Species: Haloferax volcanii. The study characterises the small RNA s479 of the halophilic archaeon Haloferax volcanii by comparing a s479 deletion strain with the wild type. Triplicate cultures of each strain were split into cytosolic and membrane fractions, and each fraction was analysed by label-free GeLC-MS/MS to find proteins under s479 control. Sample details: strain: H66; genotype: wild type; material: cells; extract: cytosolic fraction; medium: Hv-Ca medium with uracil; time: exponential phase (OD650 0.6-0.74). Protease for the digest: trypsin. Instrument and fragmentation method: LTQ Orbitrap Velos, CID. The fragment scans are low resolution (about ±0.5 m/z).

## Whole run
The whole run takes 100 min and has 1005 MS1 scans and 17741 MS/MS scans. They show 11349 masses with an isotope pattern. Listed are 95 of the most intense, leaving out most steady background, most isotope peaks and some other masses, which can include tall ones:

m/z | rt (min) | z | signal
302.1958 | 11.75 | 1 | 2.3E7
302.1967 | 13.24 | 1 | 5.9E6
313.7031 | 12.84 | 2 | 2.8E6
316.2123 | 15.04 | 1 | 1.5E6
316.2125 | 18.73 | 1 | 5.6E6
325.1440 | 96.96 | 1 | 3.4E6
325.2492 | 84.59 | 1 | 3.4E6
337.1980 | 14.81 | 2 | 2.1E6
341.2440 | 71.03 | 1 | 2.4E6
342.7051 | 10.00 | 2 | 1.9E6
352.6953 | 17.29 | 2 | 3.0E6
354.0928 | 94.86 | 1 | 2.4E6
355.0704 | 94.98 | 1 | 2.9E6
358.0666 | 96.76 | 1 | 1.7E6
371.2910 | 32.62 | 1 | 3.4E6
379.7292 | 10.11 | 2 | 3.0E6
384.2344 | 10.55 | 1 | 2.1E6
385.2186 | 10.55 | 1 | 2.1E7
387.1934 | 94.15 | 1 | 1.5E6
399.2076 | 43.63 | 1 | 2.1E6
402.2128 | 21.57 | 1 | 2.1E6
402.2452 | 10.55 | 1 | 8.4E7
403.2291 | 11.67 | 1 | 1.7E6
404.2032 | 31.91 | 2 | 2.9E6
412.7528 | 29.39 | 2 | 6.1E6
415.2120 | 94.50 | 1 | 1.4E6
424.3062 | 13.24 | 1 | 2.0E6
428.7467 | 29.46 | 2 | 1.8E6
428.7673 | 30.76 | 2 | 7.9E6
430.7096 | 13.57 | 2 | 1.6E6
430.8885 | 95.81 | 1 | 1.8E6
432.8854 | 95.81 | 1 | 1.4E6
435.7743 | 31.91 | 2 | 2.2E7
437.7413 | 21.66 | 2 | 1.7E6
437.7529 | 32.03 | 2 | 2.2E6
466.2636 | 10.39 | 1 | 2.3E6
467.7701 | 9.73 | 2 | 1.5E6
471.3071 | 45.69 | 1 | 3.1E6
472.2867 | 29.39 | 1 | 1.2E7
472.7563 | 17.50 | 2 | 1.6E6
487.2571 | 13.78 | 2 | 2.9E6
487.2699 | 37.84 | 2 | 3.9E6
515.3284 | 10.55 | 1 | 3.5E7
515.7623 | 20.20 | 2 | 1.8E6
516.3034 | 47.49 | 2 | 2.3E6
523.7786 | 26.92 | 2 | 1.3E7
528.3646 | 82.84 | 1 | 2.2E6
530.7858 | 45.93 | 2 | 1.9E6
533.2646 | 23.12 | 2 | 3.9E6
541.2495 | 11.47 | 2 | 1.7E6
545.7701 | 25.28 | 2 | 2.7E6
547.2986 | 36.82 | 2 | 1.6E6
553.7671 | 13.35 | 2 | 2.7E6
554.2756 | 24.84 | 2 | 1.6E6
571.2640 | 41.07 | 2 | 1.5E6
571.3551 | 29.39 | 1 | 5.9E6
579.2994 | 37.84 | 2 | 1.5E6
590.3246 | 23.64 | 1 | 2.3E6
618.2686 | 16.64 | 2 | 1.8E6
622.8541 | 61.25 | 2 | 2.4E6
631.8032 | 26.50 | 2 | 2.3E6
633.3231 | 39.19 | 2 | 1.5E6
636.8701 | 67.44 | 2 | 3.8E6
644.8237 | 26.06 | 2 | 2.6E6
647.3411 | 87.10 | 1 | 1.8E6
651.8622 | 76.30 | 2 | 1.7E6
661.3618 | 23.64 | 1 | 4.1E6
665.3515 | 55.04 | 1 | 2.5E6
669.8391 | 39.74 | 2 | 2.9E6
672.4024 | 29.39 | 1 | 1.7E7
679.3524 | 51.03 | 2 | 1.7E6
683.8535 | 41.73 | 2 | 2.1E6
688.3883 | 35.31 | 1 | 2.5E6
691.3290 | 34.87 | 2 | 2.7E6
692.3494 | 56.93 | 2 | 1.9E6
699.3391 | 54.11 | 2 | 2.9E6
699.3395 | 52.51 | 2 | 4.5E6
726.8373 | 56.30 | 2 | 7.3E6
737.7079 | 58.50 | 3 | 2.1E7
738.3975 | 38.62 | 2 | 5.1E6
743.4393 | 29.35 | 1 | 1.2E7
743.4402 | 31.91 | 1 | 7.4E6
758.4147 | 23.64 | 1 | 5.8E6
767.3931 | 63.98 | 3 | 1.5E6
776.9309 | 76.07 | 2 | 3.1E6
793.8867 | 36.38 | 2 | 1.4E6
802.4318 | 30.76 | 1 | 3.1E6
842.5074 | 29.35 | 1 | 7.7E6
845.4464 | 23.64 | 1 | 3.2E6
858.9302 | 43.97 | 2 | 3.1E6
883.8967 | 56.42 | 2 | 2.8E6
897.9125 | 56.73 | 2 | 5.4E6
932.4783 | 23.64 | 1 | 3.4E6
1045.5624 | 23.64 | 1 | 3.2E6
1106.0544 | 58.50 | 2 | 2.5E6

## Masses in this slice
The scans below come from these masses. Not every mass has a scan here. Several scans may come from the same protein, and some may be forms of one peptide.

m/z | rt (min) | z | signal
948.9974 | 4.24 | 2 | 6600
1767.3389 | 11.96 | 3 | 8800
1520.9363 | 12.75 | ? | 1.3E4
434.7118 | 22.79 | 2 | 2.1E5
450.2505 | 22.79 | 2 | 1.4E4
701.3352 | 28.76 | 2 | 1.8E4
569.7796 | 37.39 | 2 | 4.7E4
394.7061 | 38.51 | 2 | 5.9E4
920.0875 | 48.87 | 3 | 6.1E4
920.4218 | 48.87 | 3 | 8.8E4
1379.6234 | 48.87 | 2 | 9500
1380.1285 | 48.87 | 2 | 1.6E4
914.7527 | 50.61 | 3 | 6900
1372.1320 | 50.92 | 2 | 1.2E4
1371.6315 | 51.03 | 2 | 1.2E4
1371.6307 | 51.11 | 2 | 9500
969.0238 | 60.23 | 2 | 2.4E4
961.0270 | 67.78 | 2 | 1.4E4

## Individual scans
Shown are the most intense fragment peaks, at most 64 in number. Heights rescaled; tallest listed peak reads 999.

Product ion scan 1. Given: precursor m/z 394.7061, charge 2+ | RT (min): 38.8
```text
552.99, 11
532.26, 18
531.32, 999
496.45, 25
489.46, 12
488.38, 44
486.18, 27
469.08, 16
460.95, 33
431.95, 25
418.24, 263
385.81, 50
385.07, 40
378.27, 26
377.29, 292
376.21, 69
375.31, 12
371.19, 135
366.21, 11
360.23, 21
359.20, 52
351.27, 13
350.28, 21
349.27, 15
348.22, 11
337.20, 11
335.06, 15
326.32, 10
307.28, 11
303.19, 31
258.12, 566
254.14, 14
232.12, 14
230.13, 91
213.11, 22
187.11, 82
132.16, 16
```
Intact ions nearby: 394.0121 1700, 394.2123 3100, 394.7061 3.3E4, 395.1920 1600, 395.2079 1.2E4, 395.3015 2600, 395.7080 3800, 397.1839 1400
Assignment: AWLDAGR
Estimated confidence: 0.99
Source protein: Uncharacterized protein (JK351_01010, A0A8T5CI36)
Annotated peaks:
230.13: a2
258.12: b2
303.19: y3
359.20: y6++
371.19: b3
385.81: precursor-H2O++
418.24: y4
486.18: b4
531.32: y5
532.26: y5 13C

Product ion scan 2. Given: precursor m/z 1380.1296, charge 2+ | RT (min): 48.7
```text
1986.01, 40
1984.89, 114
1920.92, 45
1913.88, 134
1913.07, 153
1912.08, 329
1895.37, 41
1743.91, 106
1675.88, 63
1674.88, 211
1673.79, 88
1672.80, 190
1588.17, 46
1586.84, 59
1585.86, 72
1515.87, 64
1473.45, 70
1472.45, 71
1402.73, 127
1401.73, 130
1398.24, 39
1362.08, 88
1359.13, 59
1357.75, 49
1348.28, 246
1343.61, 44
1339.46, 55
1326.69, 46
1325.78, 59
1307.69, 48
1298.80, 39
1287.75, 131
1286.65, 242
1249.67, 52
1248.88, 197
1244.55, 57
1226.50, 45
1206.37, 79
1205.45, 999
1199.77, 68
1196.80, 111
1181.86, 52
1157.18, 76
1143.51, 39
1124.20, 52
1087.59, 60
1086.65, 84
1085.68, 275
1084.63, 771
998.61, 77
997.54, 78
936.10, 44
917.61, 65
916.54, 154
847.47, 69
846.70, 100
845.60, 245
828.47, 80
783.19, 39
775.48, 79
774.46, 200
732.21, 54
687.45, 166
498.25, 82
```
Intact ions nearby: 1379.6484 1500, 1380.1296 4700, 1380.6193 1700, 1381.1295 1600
Assignment: M[Oxidation]DSPPSTDPAASALDSDPAAASPSASGLR at M+1
Estimated confidence: 0.99
Source protein: Uncharacterized protein (JK351_01010, A0A8T5CI36)
Annotated peaks:
687.45: y7
732.21: b7
774.46: y8
775.48: y8 13C
828.47: y9-NH3
845.60: y9
846.70: y9 13C
916.54: y10
917.61: y10 13C
997.54: b10-H2O
1084.63: y12
1085.68: y12 13C
1199.77: y13
1205.45: y26++
1226.50: b13-H2O
1244.55: b13
1248.88: y27++
1286.65: y14
1287.75: y14 13C
1357.75: b14
1401.73: y15
1402.73: y15 13C
1585.86: y17
1586.84: y17 13C
1672.80: y18
1673.79: y18 13C
1674.88: b17
1675.88: b17 13C
1743.91: y19
1912.08: y21
1913.07: y21 13C
1913.88: b20
1984.89: b21
1986.01: b21 13C

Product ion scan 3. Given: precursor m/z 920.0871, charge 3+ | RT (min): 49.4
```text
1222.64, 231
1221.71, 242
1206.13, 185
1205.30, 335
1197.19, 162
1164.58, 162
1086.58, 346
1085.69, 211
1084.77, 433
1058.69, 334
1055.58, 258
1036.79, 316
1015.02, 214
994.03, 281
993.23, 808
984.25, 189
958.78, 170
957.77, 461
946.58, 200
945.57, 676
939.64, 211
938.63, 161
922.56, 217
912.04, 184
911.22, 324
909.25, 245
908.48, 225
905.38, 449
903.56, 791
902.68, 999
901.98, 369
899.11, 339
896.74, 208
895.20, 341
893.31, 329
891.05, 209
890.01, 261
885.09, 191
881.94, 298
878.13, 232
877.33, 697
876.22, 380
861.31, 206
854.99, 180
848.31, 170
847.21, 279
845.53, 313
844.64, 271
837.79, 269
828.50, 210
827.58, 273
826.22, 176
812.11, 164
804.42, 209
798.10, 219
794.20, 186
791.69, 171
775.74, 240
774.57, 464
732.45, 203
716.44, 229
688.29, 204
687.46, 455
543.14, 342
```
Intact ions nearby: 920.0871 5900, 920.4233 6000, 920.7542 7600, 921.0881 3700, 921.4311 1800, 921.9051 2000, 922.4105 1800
Assignment: M[Oxidation]DSPPSTDPAASALDSDPAAASPSASGLR
Estimated confidence: 0.90
Source protein: Uncharacterized protein (JK351_01010, A0A8T5CI36)
Annotated peaks:
687.46: y7
688.29: y7 13C
732.45: b7
774.57: y8
775.74: y8 13C
827.58: y9-H2O
845.53: y9
847.21: b8
848.31: b8 13C
957.77: b20++
984.25: b21-H2O++
993.23: b21++
1036.79: b22++
1084.77: y12
1085.69: y12 13C
1086.58: b11
1205.30: y26++

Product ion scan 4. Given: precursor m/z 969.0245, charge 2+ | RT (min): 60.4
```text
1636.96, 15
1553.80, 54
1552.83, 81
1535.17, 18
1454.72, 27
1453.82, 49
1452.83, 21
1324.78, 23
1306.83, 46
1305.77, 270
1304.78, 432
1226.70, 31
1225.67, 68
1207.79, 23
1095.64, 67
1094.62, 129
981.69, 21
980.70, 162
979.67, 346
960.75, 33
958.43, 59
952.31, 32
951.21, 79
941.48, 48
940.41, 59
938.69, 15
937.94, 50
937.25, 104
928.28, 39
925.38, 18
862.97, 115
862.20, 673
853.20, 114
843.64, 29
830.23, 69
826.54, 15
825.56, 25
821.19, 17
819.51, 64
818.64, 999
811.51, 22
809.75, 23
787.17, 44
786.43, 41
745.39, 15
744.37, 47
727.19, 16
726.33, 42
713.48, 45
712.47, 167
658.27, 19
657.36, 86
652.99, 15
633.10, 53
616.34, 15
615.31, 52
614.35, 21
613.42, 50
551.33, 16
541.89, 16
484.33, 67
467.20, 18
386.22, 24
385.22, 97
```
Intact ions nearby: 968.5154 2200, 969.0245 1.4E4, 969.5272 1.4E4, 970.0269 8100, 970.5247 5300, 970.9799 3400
Assignment: TLSPSM[Oxidation]PIDPAVVEVPLR
Estimated confidence: 0.99
Source protein: Na+/H+ antiporter subunit E (JK351_10815, A0A8T5CQV2)
Annotated peaks:
385.22: y3
386.22: y3 13C
484.33: y4
613.42: y5
614.35: y5 13C
615.31: b6-H2O
616.34: b6-H2O 13C
712.47: y6
713.48: y6 13C
726.33: y13++
811.51: y7
818.64: y15++
825.56: b8-H2O
826.54: b8-H2O 13C
853.20: y16-H2O++
862.20: y16++
940.41: b9-H2O
958.43: b9
979.67: y9
980.70: y9 13C
1094.62: y10
1095.64: y10 13C
1207.79: y11
1225.67: b12
1226.70: b12 13C
1304.78: y12
1305.77: y12 13C
1324.78: b13
1453.82: b14
1454.72: b14 13C
1552.83: b15
1553.80: b15 13C

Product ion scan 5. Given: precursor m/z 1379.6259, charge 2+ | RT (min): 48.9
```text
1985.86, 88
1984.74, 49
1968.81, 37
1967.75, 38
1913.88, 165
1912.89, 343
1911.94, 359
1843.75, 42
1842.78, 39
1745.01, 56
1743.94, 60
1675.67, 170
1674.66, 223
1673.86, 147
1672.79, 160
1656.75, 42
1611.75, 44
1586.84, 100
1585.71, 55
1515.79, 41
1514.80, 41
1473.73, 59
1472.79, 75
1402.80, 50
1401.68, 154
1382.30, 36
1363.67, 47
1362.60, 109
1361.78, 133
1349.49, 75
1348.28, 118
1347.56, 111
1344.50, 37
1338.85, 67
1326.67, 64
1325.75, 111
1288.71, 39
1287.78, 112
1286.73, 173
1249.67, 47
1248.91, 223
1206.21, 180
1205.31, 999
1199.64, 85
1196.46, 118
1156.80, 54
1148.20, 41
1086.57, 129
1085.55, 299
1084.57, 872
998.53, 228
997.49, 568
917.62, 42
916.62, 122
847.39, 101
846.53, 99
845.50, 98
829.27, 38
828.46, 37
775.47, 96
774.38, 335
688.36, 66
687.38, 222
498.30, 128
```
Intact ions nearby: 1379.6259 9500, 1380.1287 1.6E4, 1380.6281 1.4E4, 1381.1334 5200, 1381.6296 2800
Same neutral mass as scan 3, at another charge and at about the same time. Recurring here: that scan's b8, y7, y8, y9, y12 and y26++.
Assignment: M[Oxidation]DSPPSTDPAASALDSDPAAASPSASGLR
Estimated confidence: 0.99
Source protein: Uncharacterized protein (JK351_01010, A0A8T5CI36)
Annotated peaks:
687.38: y7
688.36: y7 13C
774.38: y8
775.47: y8 13C
828.46: y9-NH3
829.27: b8-H2O
845.50: y9
847.39: b8
916.62: y10
917.62: y10 13C
997.49: b10-H2O
998.53: b10-H2O 13C
1084.57: y12
1085.55: y12 13C
1156.80: y25++
1199.64: y13
1205.31: y26++
1248.91: y27++
1286.73: y14
1287.78: y14 13C
1401.68: y15
1402.80: y15 13C
1472.79: b15
1473.73: b15 13C
1514.80: y16
1515.79: y16 13C
1585.71: y17
1656.75: b17-H2O
1672.79: y18
1673.86: y18 13C
1674.66: b17
1675.67: b17 13C
1743.94: y19
1745.01: y19 13C
1842.78: b19
1843.75: b19 13C
1911.94: y21
1912.89: y21 13C
1984.74: b21

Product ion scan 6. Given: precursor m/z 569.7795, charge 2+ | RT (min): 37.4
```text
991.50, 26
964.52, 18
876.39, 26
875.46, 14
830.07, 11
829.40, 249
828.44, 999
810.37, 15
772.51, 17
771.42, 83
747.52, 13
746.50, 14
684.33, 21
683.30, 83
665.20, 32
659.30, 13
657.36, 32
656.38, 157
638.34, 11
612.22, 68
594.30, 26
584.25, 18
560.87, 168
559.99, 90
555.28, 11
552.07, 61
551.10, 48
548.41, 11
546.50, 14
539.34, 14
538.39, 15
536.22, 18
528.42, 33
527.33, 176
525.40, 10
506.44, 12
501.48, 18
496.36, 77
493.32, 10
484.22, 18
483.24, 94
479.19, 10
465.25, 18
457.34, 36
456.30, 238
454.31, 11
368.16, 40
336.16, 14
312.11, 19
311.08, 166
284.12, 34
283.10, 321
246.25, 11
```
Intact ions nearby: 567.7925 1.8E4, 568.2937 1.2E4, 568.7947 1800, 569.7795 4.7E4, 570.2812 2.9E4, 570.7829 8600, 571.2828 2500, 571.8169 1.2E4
Assignment: FYGDEAPIAR
Estimated confidence: 0.99
Source protein: Na+/H+ antiporter subunit E (JK351_10815, A0A8T5CQV2)
Annotated peaks:
283.10: a2
311.08: b2
368.16: b3
456.30: y4
457.34: y4 13C
483.24: b4
484.22: b4 13C
496.36: y9++
527.33: y5
528.42: y5 13C
560.87: precursor-H2O++
594.30: b5-H2O
612.22: b5
656.38: y6
657.36: y6 13C
665.20: b6-H2O
683.30: b6
684.33: b6 13C
771.42: y7
772.51: y7 13C
828.44: y8
829.40: y8 13C
876.39: b8-NH3
991.50: y9

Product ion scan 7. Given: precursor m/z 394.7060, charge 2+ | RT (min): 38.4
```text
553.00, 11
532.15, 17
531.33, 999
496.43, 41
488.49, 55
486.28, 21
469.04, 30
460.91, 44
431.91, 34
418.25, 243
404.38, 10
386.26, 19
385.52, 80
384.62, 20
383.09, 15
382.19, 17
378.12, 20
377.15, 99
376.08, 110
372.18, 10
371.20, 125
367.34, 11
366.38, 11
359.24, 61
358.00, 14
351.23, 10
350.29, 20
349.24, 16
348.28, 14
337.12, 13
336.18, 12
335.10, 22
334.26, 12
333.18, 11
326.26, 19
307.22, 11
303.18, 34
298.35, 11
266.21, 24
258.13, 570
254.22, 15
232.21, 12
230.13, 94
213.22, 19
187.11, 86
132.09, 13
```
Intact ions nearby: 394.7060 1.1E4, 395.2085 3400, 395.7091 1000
The same precursor as scan 1 and at about the same time. The peaks in common include that scan's b2, b3, b4, y3, y4, y5 and y6++.
Assignment: AWLDAGR
Estimated confidence: 0.99
Source protein: Uncharacterized protein (JK351_01010, A0A8T5CI36)
Annotated peaks:
230.13: a2
258.13: b2
266.21: y5++
303.18: y3
359.24: y6++
371.20: b3
372.18: b3 13C
385.52: precursor-H2O++
418.25: y4
486.28: b4
531.33: y5
532.15: y5 13C

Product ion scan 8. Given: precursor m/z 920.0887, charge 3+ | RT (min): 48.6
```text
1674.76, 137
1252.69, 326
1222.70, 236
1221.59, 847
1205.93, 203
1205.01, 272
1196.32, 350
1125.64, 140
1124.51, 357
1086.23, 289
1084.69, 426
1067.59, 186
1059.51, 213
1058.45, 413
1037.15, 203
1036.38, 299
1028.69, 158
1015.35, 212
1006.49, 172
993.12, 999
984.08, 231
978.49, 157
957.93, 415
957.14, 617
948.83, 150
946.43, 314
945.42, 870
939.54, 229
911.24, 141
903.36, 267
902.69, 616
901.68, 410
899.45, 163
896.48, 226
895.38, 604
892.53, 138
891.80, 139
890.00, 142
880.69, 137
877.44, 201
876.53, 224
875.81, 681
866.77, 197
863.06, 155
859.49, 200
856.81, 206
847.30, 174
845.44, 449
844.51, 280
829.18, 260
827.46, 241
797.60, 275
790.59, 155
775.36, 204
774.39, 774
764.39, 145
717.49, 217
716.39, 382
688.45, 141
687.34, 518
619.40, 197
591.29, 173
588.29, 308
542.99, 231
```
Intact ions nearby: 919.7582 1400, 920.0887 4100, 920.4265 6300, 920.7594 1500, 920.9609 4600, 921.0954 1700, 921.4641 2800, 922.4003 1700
Same precursor as scan 3. Recurring here: scan 3's b8, b21++, b22++, y7, y8, y9, y12 and y26++.
Assignment: M[Oxidation]DSPPSTDPAASALDSDPAAASPSASGLR
Estimated confidence: 0.90
Source protein: Uncharacterized protein (JK351_01010, A0A8T5CI36)
Annotated peaks:
542.99: y12++
687.34: y7
688.45: y7 13C
774.39: y8
775.36: y8 13C
827.46: y9-H2O
845.44: y9
847.30: b8
984.08: b21-H2O++
993.12: b21++
1015.35: b10
1036.38: b22++
1058.45: a11
1067.59: y12-NH3
1084.69: y12
1205.01: y26++
1674.76: b17

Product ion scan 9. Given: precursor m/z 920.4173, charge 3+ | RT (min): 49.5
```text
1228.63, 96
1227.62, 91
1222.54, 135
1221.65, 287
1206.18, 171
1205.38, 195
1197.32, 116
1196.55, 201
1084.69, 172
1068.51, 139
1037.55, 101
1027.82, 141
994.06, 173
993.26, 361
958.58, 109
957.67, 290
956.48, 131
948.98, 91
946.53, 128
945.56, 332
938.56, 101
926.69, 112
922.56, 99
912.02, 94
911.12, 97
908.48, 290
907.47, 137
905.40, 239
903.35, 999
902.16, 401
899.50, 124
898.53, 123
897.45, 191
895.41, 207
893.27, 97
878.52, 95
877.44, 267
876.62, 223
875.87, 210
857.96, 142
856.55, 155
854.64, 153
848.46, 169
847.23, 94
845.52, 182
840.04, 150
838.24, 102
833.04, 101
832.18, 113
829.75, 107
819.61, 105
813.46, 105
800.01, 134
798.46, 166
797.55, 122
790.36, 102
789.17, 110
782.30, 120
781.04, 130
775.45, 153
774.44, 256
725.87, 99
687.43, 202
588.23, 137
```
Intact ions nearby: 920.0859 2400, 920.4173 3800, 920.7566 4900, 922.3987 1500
Assignment: not identified

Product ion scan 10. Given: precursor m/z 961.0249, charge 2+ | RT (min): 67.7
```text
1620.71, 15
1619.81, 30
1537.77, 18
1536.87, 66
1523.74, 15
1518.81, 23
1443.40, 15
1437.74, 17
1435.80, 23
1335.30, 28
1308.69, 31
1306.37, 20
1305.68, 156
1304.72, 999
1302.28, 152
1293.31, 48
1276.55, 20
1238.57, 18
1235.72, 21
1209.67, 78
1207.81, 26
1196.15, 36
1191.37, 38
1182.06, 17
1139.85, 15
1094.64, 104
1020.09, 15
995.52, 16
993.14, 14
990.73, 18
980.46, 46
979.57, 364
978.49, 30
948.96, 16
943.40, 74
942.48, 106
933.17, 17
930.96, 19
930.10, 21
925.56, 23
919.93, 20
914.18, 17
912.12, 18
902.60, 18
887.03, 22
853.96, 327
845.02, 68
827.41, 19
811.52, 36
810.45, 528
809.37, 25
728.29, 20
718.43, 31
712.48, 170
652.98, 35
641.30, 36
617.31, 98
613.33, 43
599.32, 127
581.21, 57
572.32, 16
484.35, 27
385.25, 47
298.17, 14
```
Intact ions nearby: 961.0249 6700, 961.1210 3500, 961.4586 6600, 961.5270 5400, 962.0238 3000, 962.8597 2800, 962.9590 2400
Against scan 4, the neutral mass is about 16.00 Da lighter. Shared peaks include that scan's y4, y5, y6, y7, y9, y10, y11 and y12. Shifted by that mass: scan 4's b9 to 942.48, b12 to 1209.67, b13 to 1308.69, b14 to 1437.74, b15 to 1536.87.
Assignment: TLSPSMPIDPAVVEVPLR
Estimated confidence: 0.99
Source protein: Na+/H+ antiporter subunit E (JK351_10815, A0A8T5CQV2)
Annotated peaks:
385.25: y3
484.35: y4
599.32: b6-H2O
613.33: y5
617.31: b6
652.98: y12++
712.48: y6
718.43: y13++
809.37: b8-H2O
810.45: y15++
811.52: y7
827.41: b8
845.02: y16-H2O++
853.96: y16++
942.48: b9
943.40: b9 13C
979.57: y9
980.46: y9 13C
1094.64: y10
1207.81: y11
1209.67: b12
1304.72: y12
1305.68: y12 13C
1308.69: b13
1435.80: y13
1437.74: b14
1518.81: b15-H2O
1536.87: b15
1537.77: b15 13C
1619.81: y15
1620.71: y15 13C

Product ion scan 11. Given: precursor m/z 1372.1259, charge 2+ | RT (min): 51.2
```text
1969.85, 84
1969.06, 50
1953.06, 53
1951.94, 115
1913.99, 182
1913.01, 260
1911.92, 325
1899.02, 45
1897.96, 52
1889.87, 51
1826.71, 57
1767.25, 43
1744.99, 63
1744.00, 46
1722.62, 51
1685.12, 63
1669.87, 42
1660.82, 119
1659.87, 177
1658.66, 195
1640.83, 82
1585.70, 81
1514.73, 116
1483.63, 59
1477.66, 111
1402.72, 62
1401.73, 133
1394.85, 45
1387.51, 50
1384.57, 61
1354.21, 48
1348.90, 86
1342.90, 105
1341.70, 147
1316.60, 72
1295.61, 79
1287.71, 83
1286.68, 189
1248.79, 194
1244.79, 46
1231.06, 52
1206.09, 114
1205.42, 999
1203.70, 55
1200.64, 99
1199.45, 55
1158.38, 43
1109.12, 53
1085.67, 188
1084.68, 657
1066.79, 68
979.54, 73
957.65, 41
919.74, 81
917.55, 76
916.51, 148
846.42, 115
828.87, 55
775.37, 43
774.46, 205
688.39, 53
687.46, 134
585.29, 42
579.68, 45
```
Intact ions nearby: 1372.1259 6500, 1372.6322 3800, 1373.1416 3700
Assignment: MDSPPSTDPAASALDSDPAAASPSASGLR at M+1
Estimated confidence: 0.40
Source protein: Uncharacterized protein (JK351_01010, A0A8T5CI36), if the peptide is right
Annotated peaks:
687.46: y7
774.46: y8
775.37: y8 13C
916.51: y10
917.55: y10 13C
1084.68: y12
1085.67: y12 13C
1200.64: a13
1205.42: y26++
1248.79: y27++
1286.68: y14
1287.71: y14 13C
1341.70: b14
1342.90: b14 13C
1401.73: y15
1402.72: y15 13C
1514.73: y16
1585.70: y17
1640.83: b17-H2O
1658.66: b17
1744.00: y19
1826.71: b19
1897.96: b20
1899.02: b20 13C
1911.92: y21
1913.01: y21 13C
1969.06: b21

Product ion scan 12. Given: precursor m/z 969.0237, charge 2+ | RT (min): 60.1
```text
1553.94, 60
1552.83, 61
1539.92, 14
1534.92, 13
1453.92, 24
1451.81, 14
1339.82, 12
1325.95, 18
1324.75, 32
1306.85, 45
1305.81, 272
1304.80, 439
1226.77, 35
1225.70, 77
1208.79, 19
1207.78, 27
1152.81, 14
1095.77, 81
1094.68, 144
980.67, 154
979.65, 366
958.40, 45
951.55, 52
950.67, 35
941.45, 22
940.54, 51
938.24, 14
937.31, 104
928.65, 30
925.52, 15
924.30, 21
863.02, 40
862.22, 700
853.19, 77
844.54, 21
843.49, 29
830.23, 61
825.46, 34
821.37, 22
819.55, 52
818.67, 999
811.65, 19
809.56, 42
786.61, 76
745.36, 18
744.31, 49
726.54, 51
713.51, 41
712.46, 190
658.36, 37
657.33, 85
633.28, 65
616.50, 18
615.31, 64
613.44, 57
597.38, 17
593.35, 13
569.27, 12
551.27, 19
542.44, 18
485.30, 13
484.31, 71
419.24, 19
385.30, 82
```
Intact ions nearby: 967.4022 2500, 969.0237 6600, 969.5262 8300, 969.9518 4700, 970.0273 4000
The same precursor as scan 4 and at about the same time. The peaks in common include that scan's y6, y9, y10, y11, y12, y13++, y15++ and y16++.
Assignment: TLSPSM[Oxidation]PIDPAVVEVPLR
Estimated confidence: 0.99
Source protein: Na+/H+ antiporter subunit E (JK351_10815, A0A8T5CQV2)
Annotated peaks:
385.30: y3
484.31: y4
485.30: y4 13C
613.44: y5
615.31: b6-H2O
616.50: b6-H2O 13C
633.28: b6
712.46: y6
713.51: y6 13C
726.54: y13++
809.56: y15-H2O++
818.67: y15++
825.46: b8-H2O
843.49: b8
862.22: y16++
940.54: b9-H2O
941.45: b9-H2O 13C
958.40: b9
979.65: y9
980.67: y9 13C
1094.68: y10
1095.77: y10 13C
1207.78: y11
1208.79: y11 13C
1225.70: b12
1226.77: b12 13C
1304.80: y12
1305.81: y12 13C
1324.75: b13
1325.95: b13 13C
1552.83: b15
1553.94: b15 13C

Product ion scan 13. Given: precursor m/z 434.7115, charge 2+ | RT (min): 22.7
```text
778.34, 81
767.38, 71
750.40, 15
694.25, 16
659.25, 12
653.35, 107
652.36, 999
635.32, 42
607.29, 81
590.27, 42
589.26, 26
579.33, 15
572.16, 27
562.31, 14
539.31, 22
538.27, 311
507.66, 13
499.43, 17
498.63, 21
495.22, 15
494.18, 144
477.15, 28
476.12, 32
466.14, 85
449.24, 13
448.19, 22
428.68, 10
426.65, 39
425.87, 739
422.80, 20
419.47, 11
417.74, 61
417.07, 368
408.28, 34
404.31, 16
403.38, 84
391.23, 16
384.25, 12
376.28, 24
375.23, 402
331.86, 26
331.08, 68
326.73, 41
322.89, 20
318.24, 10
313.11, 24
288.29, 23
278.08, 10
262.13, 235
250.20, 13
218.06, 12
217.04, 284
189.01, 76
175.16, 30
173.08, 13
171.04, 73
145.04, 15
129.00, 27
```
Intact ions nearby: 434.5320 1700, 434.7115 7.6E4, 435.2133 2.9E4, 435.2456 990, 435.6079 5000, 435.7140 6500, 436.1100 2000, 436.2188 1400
Assignment: TDNYLSR
Estimated confidence: 0.99
Source protein: Uncharacterized protein (JK351_01010, A0A8T5CI36)
Annotated peaks:
175.16: y1
189.01: a2
217.04: b2
262.13: y2
313.11: b3-H2O
326.73: y5++
331.08: b3
375.23: y3
376.28: y3 13C
425.87: precursor-H2O++
466.14: a4
476.12: b4-H2O
494.18: b4
495.22: b4 13C
538.27: y4
539.31: y4 13C
589.26: b5-H2O
590.27: b5-NH3
607.29: b5
635.32: y5-NH3
652.36: y5
653.35: y5 13C
767.38: y6

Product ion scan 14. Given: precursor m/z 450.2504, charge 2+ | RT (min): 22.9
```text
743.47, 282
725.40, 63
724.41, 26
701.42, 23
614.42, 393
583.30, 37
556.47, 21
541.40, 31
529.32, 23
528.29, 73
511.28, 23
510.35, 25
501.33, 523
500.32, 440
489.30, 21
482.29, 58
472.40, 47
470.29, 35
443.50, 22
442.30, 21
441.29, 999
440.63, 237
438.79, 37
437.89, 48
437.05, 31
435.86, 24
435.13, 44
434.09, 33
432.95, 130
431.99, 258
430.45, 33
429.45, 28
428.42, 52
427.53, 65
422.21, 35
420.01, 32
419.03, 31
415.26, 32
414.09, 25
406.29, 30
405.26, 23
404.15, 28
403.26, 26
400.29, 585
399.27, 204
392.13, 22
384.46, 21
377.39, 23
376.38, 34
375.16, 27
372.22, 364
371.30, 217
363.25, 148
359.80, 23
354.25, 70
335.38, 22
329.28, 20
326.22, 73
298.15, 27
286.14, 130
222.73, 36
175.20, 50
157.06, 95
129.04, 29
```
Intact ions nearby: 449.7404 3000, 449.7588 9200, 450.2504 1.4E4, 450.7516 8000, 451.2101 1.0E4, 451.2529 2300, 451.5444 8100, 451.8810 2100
Assignment: GVELTPQR
Estimated confidence: 0.99
Source protein: Na+/H+ antiporter subunit E (JK351_10815, A0A8T5CQV2)
Annotated peaks:
157.06: b2
175.20: y1
286.14: b3
363.25: y6-H2O++
371.30: a4
372.22: y6++
399.27: b4
400.29: y3
441.29: precursor-H2O++
482.29: b5-H2O
500.32: b5
501.33: y4
614.42: y5
743.47: y6

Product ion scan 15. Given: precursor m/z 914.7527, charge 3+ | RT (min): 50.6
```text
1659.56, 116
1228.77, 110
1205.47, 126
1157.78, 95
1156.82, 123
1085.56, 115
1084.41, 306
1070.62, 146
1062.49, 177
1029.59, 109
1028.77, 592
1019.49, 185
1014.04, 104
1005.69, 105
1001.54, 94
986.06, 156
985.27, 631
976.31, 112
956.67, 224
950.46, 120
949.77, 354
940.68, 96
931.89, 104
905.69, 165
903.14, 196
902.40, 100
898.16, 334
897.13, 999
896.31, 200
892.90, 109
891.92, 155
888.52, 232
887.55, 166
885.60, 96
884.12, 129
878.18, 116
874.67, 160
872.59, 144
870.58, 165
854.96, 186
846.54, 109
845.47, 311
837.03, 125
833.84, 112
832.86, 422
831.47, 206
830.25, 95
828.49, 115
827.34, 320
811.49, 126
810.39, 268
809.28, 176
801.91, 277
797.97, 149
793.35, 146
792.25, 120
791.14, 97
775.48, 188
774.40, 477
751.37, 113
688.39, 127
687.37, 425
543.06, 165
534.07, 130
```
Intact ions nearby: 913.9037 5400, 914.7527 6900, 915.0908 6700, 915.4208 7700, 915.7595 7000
Relative to scan 5, the neutral mass is about 16.00 Da lighter. Shared peaks include scan 5's y7, y8, y9, y12 and y25++.
Assignment: MDSPPSTDPAASALDSDPAAASPSASGLR
Estimated confidence: 0.90
Source protein: Uncharacterized protein (JK351_01010, A0A8T5CI36)
Annotated peaks:
687.37: y7
688.39: y7 13C
774.40: y8
775.48: y8 13C
793.35: y17++
837.03: y18++
845.47: y9
846.54: y9 13C
872.59: y19++
949.77: b20++
956.67: y21++
985.27: b21++
1014.04: y22++
1019.49: b22-H2O++
1028.77: b22++
1084.41: y12
1085.56: y12 13C
1156.82: y25++

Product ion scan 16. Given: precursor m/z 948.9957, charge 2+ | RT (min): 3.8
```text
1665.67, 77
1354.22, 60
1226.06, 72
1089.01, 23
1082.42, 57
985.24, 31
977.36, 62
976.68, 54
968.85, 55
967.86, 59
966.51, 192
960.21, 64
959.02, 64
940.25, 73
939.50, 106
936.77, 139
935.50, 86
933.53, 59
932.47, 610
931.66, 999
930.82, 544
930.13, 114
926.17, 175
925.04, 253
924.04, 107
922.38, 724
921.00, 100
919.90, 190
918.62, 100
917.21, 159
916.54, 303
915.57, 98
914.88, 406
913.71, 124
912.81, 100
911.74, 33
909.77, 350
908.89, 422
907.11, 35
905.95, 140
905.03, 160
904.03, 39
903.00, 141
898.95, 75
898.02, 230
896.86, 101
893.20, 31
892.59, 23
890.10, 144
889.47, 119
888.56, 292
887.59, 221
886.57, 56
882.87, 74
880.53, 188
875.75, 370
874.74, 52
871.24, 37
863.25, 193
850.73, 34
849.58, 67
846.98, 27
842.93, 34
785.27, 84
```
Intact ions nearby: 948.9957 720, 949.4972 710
Assignment: none found

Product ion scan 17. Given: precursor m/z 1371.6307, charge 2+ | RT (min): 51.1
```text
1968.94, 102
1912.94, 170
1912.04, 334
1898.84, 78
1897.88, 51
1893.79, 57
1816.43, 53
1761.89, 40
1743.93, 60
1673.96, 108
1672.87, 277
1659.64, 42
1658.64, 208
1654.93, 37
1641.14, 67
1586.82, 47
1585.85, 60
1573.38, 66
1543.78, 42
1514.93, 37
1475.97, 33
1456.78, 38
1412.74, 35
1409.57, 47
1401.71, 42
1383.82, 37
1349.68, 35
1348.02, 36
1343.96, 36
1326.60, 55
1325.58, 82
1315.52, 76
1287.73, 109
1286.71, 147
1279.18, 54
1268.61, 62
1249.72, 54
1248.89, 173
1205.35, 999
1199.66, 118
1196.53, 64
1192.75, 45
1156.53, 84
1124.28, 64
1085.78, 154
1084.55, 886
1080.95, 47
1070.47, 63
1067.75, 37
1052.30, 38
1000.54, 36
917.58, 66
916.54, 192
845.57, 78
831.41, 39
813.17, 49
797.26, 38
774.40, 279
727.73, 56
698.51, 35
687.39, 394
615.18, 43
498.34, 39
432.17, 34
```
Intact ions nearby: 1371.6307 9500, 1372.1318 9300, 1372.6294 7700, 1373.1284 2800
The same neutral mass as scan 15, at another charge and at about the same time. Shared peaks include that scan's y7, y8, y9, y12 and y25++.
Assignment: MDSPPSTDPAASALDSDPAAASPSASGLR
Estimated confidence: 0.99
Source protein: Uncharacterized protein (JK351_01010, A0A8T5CI36)
Annotated peaks:
432.17: y4
615.18: b6
687.39: y7
774.40: y8
831.41: b8
845.57: y9
916.54: y10
917.58: y10 13C
1070.47: b11
1084.55: y12
1156.53: y25++
1199.66: y13
1205.35: y26++
1248.89: y27++
1268.61: y14-H2O
1286.71: y14
1287.73: y14 13C
1383.82: y15-H2O
1401.71: y15
1456.78: b15
1514.93: y16
1543.78: b16
1585.85: y17
1586.82: y17 13C
1654.93: y18-H2O
1658.64: b17
1659.64: b17 13C
1672.87: y18
1673.96: y18 13C
1743.93: y19
1897.88: b20
1912.04: y21
1912.94: y21 13C
1968.94: b21

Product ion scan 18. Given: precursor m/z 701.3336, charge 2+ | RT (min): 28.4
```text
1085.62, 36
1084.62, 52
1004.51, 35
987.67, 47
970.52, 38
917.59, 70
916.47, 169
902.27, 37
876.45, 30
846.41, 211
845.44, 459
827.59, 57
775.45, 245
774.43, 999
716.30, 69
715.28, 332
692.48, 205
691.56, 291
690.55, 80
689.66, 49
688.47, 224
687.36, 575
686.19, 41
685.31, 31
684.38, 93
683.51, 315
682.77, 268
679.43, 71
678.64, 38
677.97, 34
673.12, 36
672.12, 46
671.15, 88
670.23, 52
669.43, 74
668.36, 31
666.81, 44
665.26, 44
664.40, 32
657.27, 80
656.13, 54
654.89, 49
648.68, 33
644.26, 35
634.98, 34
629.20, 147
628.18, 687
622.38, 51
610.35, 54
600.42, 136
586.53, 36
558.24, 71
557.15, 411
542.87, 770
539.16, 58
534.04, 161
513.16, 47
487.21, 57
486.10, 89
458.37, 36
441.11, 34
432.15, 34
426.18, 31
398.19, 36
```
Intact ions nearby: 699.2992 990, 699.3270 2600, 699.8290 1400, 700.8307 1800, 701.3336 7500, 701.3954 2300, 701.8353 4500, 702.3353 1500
Against scan 15, the neutral mass is about 1340.58 Da lighter. Recurring here: that scan's y7, y8, y9 and y12.
Assignment: DSDPAAASPSASGLR
Estimated confidence: 0.99
Source protein: Uncharacterized protein (JK351_01010, A0A8T5CI36)
Annotated peaks:
432.15: y4
486.10: b5
539.16: b6-H2O
542.87: y12++
557.15: b6
558.24: b6 13C
600.42: y13++
628.18: b7
629.20: b7 13C
669.43: y7-H2O
687.36: y7
688.47: y7 13C
715.28: b8
716.30: b8 13C
774.43: y8
775.45: y8 13C
845.44: y9
846.41: y9 13C
916.47: y10
917.59: y10 13C
1084.62: y12
1085.62: y12 13C

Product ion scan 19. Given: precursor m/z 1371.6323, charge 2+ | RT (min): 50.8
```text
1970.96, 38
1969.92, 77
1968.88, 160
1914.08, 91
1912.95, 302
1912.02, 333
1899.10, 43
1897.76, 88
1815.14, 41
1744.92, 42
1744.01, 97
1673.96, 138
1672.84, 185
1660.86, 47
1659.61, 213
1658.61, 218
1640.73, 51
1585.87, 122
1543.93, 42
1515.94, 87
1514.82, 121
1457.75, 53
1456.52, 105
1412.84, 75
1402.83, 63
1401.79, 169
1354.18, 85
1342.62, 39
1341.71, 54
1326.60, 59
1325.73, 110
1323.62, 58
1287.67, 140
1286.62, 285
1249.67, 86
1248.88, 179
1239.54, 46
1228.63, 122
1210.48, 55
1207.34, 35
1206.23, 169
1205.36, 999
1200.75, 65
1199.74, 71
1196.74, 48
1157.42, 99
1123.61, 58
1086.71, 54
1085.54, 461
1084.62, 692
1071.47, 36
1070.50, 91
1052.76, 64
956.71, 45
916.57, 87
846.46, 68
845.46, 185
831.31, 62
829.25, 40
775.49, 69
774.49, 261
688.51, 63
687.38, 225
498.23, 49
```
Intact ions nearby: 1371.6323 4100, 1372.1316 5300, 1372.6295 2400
The same precursor as scan 17 and at about the same time. Recurring here: that scan's y15, y16, y17, y18, y19, y21, y26++ and y27++.
Assignment: MDSPPSTDPAASALDSDPAAASPSASGLR
Estimated confidence: 0.99
Source protein: Uncharacterized protein (JK351_01010, A0A8T5CI36)
Annotated peaks:
687.38: y7
688.51: y7 13C
774.49: y8
775.49: y8 13C
831.31: b8
845.46: y9
846.46: y9 13C
916.57: y10
956.71: y21++
1070.50: b11
1071.47: b11 13C
1084.62: y12
1085.54: y12 13C
1157.42: b12
1199.74: y13
1200.75: y13 13C
1205.36: y26++
1210.48: b13-H2O
1228.63: b13
1248.88: y27++
1286.62: y14
1287.67: y14 13C
1323.62: b14-H2O
1341.71: b14
1342.62: b14 13C
1401.79: y15
1402.83: y15 13C
1456.52: b15
1514.82: y16
1515.94: y16 13C
1585.87: y17
1640.73: b17-H2O
1658.61: b17
1659.61: b17 13C
1672.84: y18
1673.96: y18 13C
1744.01: y19
1744.92: y19 13C
1897.76: b20
1912.02: y21
1912.95: y21 13C
1968.88: b21
1969.92: b21 13C

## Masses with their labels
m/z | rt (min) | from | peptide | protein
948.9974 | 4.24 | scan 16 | unlabelled | -
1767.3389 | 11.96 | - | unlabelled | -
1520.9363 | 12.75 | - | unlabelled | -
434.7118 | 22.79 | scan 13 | TDNYLSR | Uncharacterized protein (A0A8T5CI36)
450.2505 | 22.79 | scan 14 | GVELTPQR | Na+/H+ antiporter subunit E (A0A8T5CQV2)
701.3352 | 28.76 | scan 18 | DSDPAAASPSASGLR | Uncharacterized protein (A0A8T5CI36)
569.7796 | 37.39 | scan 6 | FYGDEAPIAR | Na+/H+ antiporter subunit E (A0A8T5CQV2)
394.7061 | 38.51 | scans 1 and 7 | AWLDAGR | Uncharacterized protein (A0A8T5CI36)
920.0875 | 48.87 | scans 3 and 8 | M[Oxidation]DSPPSTDPAASALDSDPAAASPSASGLR | Uncharacterized protein (A0A8T5CI36)
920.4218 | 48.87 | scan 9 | unlabelled | -
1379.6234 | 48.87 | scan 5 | M[Oxidation]DSPPSTDPAASALDSDPAAASPSASGLR | Uncharacterized protein (A0A8T5CI36)
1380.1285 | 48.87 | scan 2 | M[Oxidation]DSPPSTDPAASALDSDPAAASPSASGLR at M+1 | Uncharacterized protein (A0A8T5CI36)
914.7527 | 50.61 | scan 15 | MDSPPSTDPAASALDSDPAAASPSASGLR | Uncharacterized protein (A0A8T5CI36)
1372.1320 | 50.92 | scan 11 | MDSPPSTDPAASALDSDPAAASPSASGLR at M+1 (only a guess) | Uncharacterized protein (A0A8T5CI36), if the peptide is right
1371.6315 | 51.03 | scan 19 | MDSPPSTDPAASALDSDPAAASPSASGLR | Uncharacterized protein (A0A8T5CI36)
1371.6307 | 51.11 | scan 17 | MDSPPSTDPAASALDSDPAAASPSASGLR | Uncharacterized protein (A0A8T5CI36)
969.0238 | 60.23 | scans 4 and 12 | TLSPSM[Oxidation]PIDPAVVEVPLR | Na+/H+ antiporter subunit E (A0A8T5CQV2)
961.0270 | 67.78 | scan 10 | TLSPSMPIDPAVVEVPLR | Na+/H+ antiporter subunit E (A0A8T5CQV2)

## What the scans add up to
- Scans 1, 2, 3, 5, 7, 8, 13, 15, 17, 18 and 19: 4 peptides of Uncharacterized protein (JK351_01010, A0A8T5CI36). These scans cover residues 1-29, 88-94 and 101-107 of its 176 residues. Scan 11 may belong here too.
- Scans 4, 6, 10, 12 and 14: 3 peptides of Na+/H+ antiporter subunit E (JK351_10815, A0A8T5CQV2). These scans cover residues 21-28, 50-59 and 89-106 of its 200 residues.